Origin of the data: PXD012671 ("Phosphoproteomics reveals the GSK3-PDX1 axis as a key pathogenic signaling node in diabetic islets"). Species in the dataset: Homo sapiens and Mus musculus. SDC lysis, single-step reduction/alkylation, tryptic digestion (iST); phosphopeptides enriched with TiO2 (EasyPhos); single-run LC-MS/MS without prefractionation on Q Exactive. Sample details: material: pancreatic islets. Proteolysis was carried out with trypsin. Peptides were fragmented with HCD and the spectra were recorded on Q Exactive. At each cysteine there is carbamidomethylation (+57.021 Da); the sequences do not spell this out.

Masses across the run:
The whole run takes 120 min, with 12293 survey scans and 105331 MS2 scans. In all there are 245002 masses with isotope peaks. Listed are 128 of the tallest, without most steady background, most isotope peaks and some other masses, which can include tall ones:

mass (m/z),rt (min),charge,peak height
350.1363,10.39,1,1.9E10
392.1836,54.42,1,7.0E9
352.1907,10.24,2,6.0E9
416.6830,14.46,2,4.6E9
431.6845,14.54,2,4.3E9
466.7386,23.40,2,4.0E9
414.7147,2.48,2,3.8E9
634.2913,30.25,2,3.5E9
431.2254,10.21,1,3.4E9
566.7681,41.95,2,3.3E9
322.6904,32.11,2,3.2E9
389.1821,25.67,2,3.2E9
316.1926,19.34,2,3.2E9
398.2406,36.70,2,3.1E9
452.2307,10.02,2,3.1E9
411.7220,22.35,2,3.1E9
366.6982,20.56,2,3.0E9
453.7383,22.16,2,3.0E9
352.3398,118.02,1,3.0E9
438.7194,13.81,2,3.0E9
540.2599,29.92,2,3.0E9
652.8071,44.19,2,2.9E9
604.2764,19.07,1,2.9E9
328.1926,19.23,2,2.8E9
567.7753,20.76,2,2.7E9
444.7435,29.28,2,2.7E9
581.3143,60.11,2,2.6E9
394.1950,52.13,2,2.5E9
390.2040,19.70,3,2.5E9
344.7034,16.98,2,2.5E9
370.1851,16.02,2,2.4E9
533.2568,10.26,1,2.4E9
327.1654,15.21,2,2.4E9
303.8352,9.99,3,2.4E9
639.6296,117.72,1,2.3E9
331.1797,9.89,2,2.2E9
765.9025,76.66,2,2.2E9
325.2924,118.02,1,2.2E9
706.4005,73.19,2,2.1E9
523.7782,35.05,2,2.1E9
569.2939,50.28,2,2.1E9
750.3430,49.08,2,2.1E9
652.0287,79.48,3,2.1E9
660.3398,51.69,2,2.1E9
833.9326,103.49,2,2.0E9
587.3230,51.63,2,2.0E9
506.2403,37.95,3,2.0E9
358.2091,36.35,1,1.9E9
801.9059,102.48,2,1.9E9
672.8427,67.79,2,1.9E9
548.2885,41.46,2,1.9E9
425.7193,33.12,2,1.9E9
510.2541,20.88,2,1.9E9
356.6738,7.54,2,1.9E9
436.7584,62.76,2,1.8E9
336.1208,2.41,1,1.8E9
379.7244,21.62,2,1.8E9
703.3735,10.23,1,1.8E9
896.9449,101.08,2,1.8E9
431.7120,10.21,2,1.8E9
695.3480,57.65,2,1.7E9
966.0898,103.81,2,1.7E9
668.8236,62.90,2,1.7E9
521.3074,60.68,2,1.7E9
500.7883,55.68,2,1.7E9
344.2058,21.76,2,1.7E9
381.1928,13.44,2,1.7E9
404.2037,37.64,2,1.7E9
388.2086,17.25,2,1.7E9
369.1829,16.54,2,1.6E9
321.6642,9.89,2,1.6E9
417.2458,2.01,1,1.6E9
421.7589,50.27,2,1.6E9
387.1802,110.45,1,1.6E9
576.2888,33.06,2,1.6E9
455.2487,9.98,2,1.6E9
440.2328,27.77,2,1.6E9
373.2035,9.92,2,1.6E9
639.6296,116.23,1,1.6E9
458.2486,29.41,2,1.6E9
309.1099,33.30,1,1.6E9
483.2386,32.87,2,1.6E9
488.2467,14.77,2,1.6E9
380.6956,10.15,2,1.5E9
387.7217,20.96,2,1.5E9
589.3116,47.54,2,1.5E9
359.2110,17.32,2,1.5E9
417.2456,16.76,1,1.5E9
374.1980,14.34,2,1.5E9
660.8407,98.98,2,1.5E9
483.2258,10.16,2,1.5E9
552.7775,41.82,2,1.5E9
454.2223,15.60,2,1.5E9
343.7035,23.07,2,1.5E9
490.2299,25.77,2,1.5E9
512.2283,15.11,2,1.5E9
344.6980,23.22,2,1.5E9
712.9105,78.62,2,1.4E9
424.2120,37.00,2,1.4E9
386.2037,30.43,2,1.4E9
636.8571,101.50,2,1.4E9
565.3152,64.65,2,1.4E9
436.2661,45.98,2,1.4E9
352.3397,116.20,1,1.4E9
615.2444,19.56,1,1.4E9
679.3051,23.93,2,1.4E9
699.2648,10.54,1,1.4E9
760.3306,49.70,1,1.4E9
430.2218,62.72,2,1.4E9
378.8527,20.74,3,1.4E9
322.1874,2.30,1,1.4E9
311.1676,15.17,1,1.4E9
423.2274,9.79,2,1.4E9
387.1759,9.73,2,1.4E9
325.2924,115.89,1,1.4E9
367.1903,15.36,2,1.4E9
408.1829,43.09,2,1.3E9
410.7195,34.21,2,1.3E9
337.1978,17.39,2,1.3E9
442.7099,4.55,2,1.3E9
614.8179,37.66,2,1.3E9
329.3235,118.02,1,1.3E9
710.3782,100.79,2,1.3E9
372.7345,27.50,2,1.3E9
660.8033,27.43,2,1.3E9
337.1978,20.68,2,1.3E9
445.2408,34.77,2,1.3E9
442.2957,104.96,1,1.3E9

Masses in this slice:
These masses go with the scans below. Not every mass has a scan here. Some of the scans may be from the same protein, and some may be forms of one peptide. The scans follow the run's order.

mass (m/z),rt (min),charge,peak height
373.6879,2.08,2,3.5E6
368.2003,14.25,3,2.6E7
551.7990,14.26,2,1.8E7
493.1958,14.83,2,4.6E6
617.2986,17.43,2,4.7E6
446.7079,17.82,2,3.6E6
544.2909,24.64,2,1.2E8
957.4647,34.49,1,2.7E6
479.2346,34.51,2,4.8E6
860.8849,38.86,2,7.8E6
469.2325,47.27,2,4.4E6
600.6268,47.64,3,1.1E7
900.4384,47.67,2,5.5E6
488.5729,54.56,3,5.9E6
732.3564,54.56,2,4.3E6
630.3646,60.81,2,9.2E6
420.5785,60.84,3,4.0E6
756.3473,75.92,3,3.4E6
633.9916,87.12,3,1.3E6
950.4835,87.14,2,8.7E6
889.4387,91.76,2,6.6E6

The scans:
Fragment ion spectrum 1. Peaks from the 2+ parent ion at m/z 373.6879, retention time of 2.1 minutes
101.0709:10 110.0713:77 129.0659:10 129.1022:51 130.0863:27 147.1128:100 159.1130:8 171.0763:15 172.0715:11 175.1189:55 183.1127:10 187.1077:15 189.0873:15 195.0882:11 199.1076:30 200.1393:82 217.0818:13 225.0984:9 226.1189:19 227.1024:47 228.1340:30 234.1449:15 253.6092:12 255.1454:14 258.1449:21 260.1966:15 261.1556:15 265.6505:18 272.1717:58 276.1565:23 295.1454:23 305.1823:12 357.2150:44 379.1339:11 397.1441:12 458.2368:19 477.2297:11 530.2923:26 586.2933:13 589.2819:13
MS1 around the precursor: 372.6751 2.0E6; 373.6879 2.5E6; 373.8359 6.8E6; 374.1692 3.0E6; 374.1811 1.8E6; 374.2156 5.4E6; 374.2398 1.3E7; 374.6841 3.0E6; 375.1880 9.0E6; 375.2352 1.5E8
Proposed peptide: TDPQTGK
Certainty: low
Source protein: Glycerol-3-phosphate dehydrogenase, mitochondrial (GPD2, P43304), if the peptide is right
Assigned peaks: imm. Q 101.0709, y1-H2O 129.1022, y1-NH3 130.0863, y1 147.1128, y2-NH3 187.1077, a2 189.0873, b2 217.0818, y5++ 265.6505, y3 305.1823, y5 530.2923

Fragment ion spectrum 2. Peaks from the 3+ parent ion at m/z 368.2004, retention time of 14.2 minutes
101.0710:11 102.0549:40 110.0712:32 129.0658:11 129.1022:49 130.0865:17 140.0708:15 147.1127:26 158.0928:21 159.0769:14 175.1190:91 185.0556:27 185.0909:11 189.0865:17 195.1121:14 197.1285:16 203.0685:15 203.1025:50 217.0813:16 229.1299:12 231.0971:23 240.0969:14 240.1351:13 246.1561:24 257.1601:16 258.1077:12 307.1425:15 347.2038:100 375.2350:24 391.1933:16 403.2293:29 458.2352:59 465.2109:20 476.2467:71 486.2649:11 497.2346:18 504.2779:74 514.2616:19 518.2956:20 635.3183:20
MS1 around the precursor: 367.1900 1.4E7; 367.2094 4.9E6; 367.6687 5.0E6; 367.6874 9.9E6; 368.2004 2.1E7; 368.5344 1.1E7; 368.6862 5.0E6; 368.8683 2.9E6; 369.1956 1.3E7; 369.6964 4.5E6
Proposed peptide: KQEQLETAR
Certainty: very high
Source protein: Glycerol-3-phosphate dehydrogenase, mitochondrial (GPD2, P43304)
Assigned peaks: imm. Q 101.0710, imm. E 102.0549, y1-NH3 158.0928, y1 175.1190, b3-NH3++ 185.0909, int(ET-CO) 203.1025, y2-NH3 229.1299, int(ET) 231.0971, int(QE-H2O) 240.0969, b2-NH3 240.1351, y2 246.1561, b2 257.1601, int(QE) 258.1077, y3 347.2038, y4-H2O 458.2352, y4 476.2467, a4 486.2649, b4-NH3 497.2346, b4 514.2616

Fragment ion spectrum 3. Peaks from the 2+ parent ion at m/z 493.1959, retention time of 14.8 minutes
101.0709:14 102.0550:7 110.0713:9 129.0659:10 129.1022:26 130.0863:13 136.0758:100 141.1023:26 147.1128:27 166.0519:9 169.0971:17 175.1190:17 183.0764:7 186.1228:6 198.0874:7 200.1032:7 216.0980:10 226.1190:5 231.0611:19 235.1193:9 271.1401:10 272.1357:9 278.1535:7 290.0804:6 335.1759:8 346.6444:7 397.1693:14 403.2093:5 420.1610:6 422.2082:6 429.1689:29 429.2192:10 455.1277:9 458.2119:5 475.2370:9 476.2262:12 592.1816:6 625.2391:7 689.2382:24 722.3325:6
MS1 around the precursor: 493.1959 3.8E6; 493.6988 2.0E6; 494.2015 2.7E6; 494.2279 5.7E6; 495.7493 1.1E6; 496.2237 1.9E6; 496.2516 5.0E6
Proposed peptide: GAPAPHCEM[+15.9949]
Certainty: very high
Source protein: Tapasin (TAPBP, O15533)
Assigned peaks: a2 101.0709, imm. E 102.0550, imm. H 110.0713, b2 129.0659, y1 166.0519, b3 226.1190, y7-CH4SO++ 397.1693, int(PAPH) 403.2093, y7-H2O++ 420.1610, y7++ 429.1689, y3 455.1277, y4 592.1816, y5-CH4SO 625.2391, y5 689.2382

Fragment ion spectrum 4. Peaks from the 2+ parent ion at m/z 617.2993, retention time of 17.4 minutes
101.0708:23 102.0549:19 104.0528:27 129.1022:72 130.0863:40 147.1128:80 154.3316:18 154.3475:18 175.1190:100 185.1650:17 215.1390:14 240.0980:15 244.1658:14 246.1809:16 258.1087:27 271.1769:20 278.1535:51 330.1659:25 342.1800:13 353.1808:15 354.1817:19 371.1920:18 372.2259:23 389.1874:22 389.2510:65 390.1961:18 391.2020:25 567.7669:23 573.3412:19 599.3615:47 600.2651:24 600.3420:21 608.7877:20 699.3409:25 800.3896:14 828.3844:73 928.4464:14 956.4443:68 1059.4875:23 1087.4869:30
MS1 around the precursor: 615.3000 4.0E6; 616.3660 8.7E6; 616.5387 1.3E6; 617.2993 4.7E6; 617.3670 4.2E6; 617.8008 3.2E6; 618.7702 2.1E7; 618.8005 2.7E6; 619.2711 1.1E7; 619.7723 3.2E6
Proposed peptide: GQREEVEQMK
Certainty: very high
Source protein: Hsp70-binding protein 1 (HSPBP1, Q9NZL4)
Assigned peaks: imm. Q 101.0708, imm. E 102.0549, imm. M 104.0528, y1-H2O 129.1022, y1-NH3 130.0863, y1 147.1128, y2 278.1535, y3-NH3 389.1874, prec-NH3++ 608.7877, b6 699.3409, a7 800.3896, b7 828.3844, a8 928.4464, b8 956.4443, a9 1059.4875, b9 1087.4869

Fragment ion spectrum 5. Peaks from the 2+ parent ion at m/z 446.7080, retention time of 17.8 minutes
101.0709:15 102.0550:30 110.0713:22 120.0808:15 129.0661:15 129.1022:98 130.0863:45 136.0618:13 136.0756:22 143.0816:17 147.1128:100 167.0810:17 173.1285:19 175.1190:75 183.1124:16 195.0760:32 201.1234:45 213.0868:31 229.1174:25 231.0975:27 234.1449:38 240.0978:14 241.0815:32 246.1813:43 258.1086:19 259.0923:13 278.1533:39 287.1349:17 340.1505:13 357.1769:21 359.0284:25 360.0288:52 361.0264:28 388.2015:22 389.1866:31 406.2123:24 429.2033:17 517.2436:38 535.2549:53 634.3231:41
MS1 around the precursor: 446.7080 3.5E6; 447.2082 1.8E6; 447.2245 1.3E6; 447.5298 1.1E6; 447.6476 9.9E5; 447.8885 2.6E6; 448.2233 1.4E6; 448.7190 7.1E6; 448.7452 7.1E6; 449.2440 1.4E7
Proposed peptide: EEVEQMK
Certainty: very high
Source protein: Hsp70-binding protein 1 (HSPBP1, Q9NZL4)
Assigned peaks: imm. Q 101.0709, a1 102.0550, y1-H2O 129.1022, y1-NH3 130.0863, y1 147.1128, a2 231.0975, b2-H2O 241.0815, b2 259.0923, y2 278.1533, b3-H2O 340.1505, int(VEQ) 357.1769, y3-H2O 388.2015, y3-NH3 389.1866, y3 406.2123, y4-H2O 517.2436, y4 535.2549, y5 634.3231

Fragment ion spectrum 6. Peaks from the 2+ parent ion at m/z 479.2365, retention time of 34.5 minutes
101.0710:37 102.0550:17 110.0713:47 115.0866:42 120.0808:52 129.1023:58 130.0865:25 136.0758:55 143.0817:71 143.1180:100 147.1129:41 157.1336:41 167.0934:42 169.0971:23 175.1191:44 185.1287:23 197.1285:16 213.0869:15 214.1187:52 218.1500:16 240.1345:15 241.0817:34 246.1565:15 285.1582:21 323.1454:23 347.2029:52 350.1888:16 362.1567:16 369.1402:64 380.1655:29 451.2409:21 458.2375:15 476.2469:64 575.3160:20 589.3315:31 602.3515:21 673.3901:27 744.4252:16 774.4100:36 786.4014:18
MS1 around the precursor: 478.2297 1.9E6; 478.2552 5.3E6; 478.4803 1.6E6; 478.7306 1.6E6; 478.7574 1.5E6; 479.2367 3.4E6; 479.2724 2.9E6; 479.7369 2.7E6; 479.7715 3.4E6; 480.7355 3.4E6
Relative to scan 2, this peptide measures about 145.12 Da lighter. The peaks in common include scan 2's y1, y2, y3 and y4. Moved by the same mass: scan 2's b4 to 369.1402 (b3 here).
Proposed peptide: [-17.0265]-QEQLETAR
Certainty: very high
Source protein: Glycerol-3-phosphate dehydrogenase, mitochondrial (GPD2, P43304)
Assigned peaks: imm. Q 101.0710, imm. E 102.0550, y1 175.1191, a2 213.0869, b2 241.0817, y2 246.1565, y3 347.2029, b3 369.1402, y4-H2O 458.2375, y4 476.2469, y5 589.3315

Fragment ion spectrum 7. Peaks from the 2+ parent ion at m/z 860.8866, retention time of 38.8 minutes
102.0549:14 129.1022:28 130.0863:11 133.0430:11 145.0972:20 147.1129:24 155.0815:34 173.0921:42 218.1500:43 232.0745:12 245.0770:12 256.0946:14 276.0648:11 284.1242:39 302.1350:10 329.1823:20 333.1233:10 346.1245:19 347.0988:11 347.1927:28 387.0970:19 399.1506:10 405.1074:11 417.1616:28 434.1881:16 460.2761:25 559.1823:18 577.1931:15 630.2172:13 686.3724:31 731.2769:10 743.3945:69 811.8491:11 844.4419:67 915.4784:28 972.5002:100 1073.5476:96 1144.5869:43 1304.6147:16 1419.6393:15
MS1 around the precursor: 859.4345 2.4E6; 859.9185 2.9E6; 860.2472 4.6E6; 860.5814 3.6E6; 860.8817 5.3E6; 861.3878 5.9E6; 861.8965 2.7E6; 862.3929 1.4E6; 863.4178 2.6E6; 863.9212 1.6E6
Proposed peptide: ATEDCATGATGPELEAK
Certainty: very high
Source protein: Paralemmin-3 (PALM3, A6NDB9)
Assigned peaks: imm. E 102.0549, y1-H2O 129.1022, y1-NH3 130.0863, imm. C(cam) 133.0430, a2 145.0972, y1 147.1129, b2-H2O 155.0815, b2 173.0921, y2 218.1500, int(CA) 232.0745, int(ED) 245.0770, int(DC) 276.0648, b3-H2O 284.1242, b3 302.1350, y3-H2O 329.1823, int(CAT) 333.1233, int(TED) 346.1245, y3 347.1927, int(EDC-H2O) 387.0970, b4-H2O 399.1506, int(EDC) 405.1074, b4 417.1616, y4 460.2761, b5-H2O 559.1823, b5 577.1931, b6-H2O 630.2172, y6 686.3724, y7 743.3945, y8 844.4419, y9 915.4784, y10 972.5002, y11 1073.5476, y12 1144.5869, y13 1304.6147, y14 1419.6393

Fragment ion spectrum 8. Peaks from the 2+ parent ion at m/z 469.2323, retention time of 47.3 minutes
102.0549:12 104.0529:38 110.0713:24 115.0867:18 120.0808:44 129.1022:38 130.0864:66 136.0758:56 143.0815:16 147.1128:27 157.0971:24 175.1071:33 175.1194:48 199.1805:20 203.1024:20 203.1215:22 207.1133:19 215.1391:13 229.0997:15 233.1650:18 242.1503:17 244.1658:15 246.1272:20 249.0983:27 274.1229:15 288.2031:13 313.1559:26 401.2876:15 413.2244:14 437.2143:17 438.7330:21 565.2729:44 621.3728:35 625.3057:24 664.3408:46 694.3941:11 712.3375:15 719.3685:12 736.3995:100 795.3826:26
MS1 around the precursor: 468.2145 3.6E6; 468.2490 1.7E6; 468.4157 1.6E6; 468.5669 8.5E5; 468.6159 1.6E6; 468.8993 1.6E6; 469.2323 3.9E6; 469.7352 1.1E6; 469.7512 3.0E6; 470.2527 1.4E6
Proposed peptide: AAMVQFDR
Certainty: very high
Source protein: Conserved oligomeric Golgi complex subunit 6 (COG6, Q9Y2V7)
Assigned peaks: imm. M 104.0529, a2 115.0867, imm. F 120.0808, b2 143.0815, y1 175.1194, a3 246.1272, b3 274.1229, y3 437.2143, y4 565.2729, y5 664.3408, y6 795.3826

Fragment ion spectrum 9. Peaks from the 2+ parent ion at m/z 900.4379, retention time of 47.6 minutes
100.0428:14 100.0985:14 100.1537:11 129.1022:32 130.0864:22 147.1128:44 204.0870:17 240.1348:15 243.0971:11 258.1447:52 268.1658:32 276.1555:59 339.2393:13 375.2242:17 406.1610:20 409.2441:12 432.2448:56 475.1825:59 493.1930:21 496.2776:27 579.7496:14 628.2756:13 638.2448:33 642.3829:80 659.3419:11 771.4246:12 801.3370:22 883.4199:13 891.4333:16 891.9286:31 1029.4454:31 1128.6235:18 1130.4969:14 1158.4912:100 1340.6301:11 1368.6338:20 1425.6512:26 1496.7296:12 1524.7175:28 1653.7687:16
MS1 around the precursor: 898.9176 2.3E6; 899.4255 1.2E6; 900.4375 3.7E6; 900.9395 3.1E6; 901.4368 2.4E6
Proposed peptide: RGAEEEEVEEPLGVEK
Certainty: very high
Source protein: Paralemmin-3 (PALM3, A6NDB9)
Assigned peaks: y1-H2O 129.1022, y1-NH3 130.0864, y1 147.1128, y2-H2O 258.1447, int(PLG) 268.1658, y2 276.1555, y3 375.2242, y4 432.2448, int(PLGVE) 496.2776, b10++ 579.7496, b11++ 628.2756, y6 642.3829, y7 771.4246, b7 801.3370, prec-H2O++ 891.4333, prec-NH3++ 891.9286, b9 1029.4454, a10 1130.4969, b10 1158.4912, a12 1340.6301, b12 1368.6338, b13 1425.6512, a14 1496.7296, b14 1524.7175, b15 1653.7687

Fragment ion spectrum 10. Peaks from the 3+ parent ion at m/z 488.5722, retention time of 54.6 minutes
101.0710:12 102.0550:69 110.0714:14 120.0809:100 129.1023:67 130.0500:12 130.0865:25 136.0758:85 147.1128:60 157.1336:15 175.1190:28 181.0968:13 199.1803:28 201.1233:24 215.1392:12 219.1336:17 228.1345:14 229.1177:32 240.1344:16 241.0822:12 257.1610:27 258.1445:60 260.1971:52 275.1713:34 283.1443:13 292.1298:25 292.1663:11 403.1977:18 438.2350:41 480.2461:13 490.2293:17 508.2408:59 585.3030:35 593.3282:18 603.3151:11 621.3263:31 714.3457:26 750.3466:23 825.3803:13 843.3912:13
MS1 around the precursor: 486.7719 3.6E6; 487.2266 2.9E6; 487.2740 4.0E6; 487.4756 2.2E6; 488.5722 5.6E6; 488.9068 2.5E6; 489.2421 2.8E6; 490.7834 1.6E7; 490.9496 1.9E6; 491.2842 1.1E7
Proposed peptide: KYSEIEEFYQK
Certainty: very high
Source protein: HCLS1-binding protein 3 (HS1BP3, Q53T59)
Assigned peaks: imm. Q 101.0710, imm. E 102.0550, imm. F 120.0809, y1-H2O 129.1023, y1-NH3 130.0865, imm. Y 136.0758, y1 147.1128, b3-H2O++ 181.0968, y2-H2O 257.1610, y2-NH3 258.1445, y2 275.1713, int(YQ) 292.1298, b2 292.1663, y3 438.2350, a4 480.2461, b4-H2O 490.2293, b4 508.2408, y4 585.3030, a5 593.3282, b5-H2O 603.3151, b5 621.3263, y5 714.3457, y6-H2O 825.3803, y6 843.3912

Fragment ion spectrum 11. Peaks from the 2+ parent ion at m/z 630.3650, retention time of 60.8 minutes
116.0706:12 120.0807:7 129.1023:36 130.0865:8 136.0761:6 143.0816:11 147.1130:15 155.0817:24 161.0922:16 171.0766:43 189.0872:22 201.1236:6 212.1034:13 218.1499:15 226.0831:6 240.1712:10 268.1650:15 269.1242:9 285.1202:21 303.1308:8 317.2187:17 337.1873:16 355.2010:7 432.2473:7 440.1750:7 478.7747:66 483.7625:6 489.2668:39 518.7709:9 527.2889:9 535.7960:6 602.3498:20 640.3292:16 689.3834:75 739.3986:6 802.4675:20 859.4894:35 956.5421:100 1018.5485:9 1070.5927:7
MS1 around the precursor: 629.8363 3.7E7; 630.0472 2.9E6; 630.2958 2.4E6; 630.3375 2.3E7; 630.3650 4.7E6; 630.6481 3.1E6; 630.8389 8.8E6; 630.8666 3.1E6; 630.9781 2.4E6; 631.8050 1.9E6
Proposed peptide: KIEVLDSLQSK
Certainty: low
Source protein: Mitofusin-2 (MFN2, O95140), if the peptide is right
Assigned peaks: y1-H2O 129.1023, y1-NH3 130.0865, y1 147.1130, y9 1018.5485
Probable co-eluting peptide: STNPGISIGDVAK, charge 2, m/z 629.84; its peaks: b2 189.0872, y2 218.1499, b3 303.1308, y3 317.2187, y4 432.2473, y5 489.2668, y6 602.3498, y7 689.3834, y8 802.4675, y9 859.4894, y10 956.5421

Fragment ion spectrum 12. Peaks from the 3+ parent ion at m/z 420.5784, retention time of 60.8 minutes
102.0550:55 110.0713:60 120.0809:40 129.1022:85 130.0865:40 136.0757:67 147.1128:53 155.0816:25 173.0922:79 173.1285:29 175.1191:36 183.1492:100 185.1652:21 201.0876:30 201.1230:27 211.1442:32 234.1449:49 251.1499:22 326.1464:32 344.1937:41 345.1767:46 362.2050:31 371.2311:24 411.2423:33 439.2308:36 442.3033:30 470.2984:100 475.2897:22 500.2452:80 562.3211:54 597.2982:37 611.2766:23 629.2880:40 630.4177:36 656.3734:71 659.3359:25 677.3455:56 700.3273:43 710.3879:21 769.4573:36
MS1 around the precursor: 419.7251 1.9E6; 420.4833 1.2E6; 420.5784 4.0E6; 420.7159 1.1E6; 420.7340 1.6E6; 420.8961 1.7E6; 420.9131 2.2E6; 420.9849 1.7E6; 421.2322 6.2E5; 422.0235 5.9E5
Proposed peptide: KIEVLDSLQSK
Certainty: very high
Source protein: Mitofusin-2 (MFN2, O95140)
Assigned peaks: imm. E 102.0550, y1-H2O 129.1022, y1-NH3 130.0865, y1 147.1128, y3-NH3++ 173.0922, y2 234.1449, y3-H2O 344.1937, y3-NH3 345.1767, y3 362.2050, b3 371.2311, a4 442.3033, b4 470.2984, y4 475.2897, y5 562.3211, y6-H2O 659.3359, y6 677.3455

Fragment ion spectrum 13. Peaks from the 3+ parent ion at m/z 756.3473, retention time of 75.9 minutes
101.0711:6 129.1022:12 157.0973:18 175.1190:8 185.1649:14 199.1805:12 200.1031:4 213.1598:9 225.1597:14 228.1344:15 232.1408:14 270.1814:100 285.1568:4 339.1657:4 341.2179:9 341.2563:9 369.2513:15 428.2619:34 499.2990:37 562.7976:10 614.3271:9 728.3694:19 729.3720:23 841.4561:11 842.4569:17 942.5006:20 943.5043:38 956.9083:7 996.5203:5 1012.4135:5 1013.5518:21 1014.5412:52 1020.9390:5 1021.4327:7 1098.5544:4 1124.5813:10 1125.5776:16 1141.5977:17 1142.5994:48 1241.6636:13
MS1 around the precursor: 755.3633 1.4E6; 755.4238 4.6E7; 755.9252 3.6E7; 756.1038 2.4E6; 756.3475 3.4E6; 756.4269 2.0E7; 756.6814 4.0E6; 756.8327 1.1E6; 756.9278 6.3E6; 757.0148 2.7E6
Proposed peptide: LLQAETERLEGWCCQMDK
Certainty: low
Source protein: Disks large-associated protein 4 (DLGAP4, Q9Y2H0), if the peptide is right
Assigned peaks: imm. Q 101.0711, y1-H2O 129.1022, a2 199.1805, y15++ 956.9083, y16-NH3++ 1012.4135, y16++ 1020.9390, y16++ M+1 1021.4327

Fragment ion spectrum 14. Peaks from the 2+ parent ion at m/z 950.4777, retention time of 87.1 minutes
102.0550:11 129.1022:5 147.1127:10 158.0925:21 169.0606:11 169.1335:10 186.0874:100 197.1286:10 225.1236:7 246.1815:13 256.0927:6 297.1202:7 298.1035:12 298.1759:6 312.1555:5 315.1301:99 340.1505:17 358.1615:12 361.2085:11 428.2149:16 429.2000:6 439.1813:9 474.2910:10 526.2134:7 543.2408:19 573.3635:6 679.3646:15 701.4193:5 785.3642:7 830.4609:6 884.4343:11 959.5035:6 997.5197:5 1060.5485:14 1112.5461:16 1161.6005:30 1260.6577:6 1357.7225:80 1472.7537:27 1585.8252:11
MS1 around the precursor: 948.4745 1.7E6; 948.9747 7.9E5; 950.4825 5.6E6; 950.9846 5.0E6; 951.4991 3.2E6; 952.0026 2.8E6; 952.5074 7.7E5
Proposed peptide: NAELDPVTTEEQVLDVK
Certainty: very high
Source protein: Mitofusin-2 (MFN2, O95140)
Assigned peaks: imm. E 102.0550, y1-H2O 129.1022, y1 147.1127, a2 158.0925, b2-NH3 169.0606, int(PV-CO) 169.1335, b2 186.0874, int(PV) 197.1286, y2 246.1815, b3-H2O 297.1202, b3-NH3 298.1035, int(PVT) 298.1759, int(DPV) 312.1555, b3 315.1301, int(ELD-H2O) 340.1505, int(ELD) 358.1615, y3 361.2085, b4 428.2149, int(AELD) 429.2000, y4 474.2910, b5-NH3 526.2134, b5 543.2408, y5 573.3635, y12++ 679.3646, y6 701.4193, y7 830.4609, y8 959.5035, y9 1060.5485, y10 1161.6005, y11 1260.6577, y12 1357.7225, y13 1472.7537, y14 1585.8252

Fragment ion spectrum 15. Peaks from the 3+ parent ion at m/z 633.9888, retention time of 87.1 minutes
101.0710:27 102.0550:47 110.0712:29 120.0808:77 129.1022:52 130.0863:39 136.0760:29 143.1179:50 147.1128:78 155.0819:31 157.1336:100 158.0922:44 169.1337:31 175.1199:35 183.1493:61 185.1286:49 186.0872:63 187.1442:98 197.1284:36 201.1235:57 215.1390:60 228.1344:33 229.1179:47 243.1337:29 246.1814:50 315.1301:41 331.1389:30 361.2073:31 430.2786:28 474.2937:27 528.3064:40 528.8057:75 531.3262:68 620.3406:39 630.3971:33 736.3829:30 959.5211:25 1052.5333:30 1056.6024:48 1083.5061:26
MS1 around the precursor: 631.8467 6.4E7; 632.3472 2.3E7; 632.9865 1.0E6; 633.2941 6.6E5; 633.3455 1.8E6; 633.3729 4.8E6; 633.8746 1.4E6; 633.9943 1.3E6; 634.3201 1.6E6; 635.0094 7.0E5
Same neutral mass as scan 14, in a different charge state and at about the same time. Shared peaks include scan 14's b2, b3, y1, y2, y3 and y4.
Proposed peptide: NAELDPVTTEEQVLDVK
Certainty: high
Source protein: Mitofusin-2 (MFN2, O95140)
Assigned peaks: imm. Q 101.0710, imm. E 102.0550, y1-H2O 129.1022, y1-NH3 130.0863, y1 147.1128, a2 158.0922, b2 186.0872, y2 246.1814, b3 315.1301, y3 361.2073, y4 474.2937

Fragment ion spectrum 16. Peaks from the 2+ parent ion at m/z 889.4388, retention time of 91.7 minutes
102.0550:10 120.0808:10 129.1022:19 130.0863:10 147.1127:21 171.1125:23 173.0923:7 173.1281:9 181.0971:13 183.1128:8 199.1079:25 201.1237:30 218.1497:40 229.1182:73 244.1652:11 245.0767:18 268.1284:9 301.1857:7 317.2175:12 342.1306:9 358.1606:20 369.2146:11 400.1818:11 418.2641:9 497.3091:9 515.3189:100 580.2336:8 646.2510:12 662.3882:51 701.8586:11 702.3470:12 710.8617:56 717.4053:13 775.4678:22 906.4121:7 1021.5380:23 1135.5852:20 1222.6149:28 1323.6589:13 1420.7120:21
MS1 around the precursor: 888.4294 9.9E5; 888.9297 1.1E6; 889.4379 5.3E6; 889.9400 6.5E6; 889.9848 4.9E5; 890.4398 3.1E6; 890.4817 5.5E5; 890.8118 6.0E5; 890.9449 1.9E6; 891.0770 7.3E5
Proposed peptide: IDEPTSNMDIFPTVAK
Certainty: very high
Source protein: Steryl-sulfatase (STS, P08842)
Assigned peaks: imm. E 102.0550, imm. F 120.0808, y1-H2O 129.1022, y1-NH3 130.0863, y1 147.1127, int(VA) 171.1125, int(PT-H2O) 181.0971, int(PT) 199.1079, a2 201.1237, y2 218.1497, b2 229.1182, int(DE) 245.0767, y3 317.2175, int(DEP) 342.1306, b3 358.1606, int(PTVA) 369.2146, int(PTSN) 400.1818, y4 418.2641, y5-H2O 497.3091, y5 515.3189, int(PTSNMD) 646.2510, y6 662.3882, y13-H2O++ 701.8586, y13-NH3++ 702.3470, y13++ 710.8617, y7 775.4678, y9 1021.5380, y10 1135.5852, y11 1222.6149, y12 1323.6589, y13 1420.7120

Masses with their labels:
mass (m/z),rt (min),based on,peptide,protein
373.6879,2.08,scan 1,TDPQTGK (uncertain),"GPD2, if the peptide is right"
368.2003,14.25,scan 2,KQEQLETAR,GPD2
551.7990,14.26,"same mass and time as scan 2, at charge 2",KQEQLETAR,GPD2
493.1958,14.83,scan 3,GAPAPHCEM[+15.9949],TAPBP
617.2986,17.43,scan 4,GQREEVEQMK,HSPBP1
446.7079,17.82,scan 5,EEVEQMK,HSPBP1
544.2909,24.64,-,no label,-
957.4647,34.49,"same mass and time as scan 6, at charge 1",[-17.0265]-QEQLETAR,GPD2
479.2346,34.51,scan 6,[-17.0265]-QEQLETAR,GPD2
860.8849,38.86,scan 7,ATEDCATGATGPELEAK,PALM3
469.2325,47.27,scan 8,AAMVQFDR,COG6
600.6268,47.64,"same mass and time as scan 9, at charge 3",RGAEEEEVEEPLGVEK,PALM3
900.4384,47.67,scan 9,RGAEEEEVEEPLGVEK,PALM3
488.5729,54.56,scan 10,KYSEIEEFYQK,HS1BP3
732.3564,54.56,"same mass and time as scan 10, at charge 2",KYSEIEEFYQK,HS1BP3
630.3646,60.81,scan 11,KIEVLDSLQSK (uncertain),"MFN2, if the peptide is right"
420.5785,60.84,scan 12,KIEVLDSLQSK,MFN2
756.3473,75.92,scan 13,LLQAETERLEGWCCQMDK (uncertain),"DLGAP4, if the peptide is right"
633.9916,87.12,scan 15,NAELDPVTTEEQVLDVK,MFN2
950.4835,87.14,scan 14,NAELDPVTTEEQVLDVK,MFN2
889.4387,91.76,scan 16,IDEPTSNMDIFPTVAK,STS

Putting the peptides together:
- Scans 2 and 6: 2 peptides of Glycerol-3-phosphate dehydrogenase, mitochondrial (GPD2, P43304). These scans cover residues 588-596 of its 727 residues. Scan 1 may belong here too.
- Scans 4 and 5: 2 peptides of Hsp70-binding protein 1 (HSPBP1, Q9NZL4). These scans cover residues 85-94 of its 359 residues.
- Scans 7 and 9: 2 peptides of Paralemmin-3 (PALM3, A6NDB9). These scans cover residues 227-243 and 475-490 of its 673 residues.
- Scans 12, 14 and 15: 2 peptides of Mitofusin-2 (MFN2, O95140). These scans cover residues 63-79 and 720-730 of its 757 residues. Scan 11 may belong here too.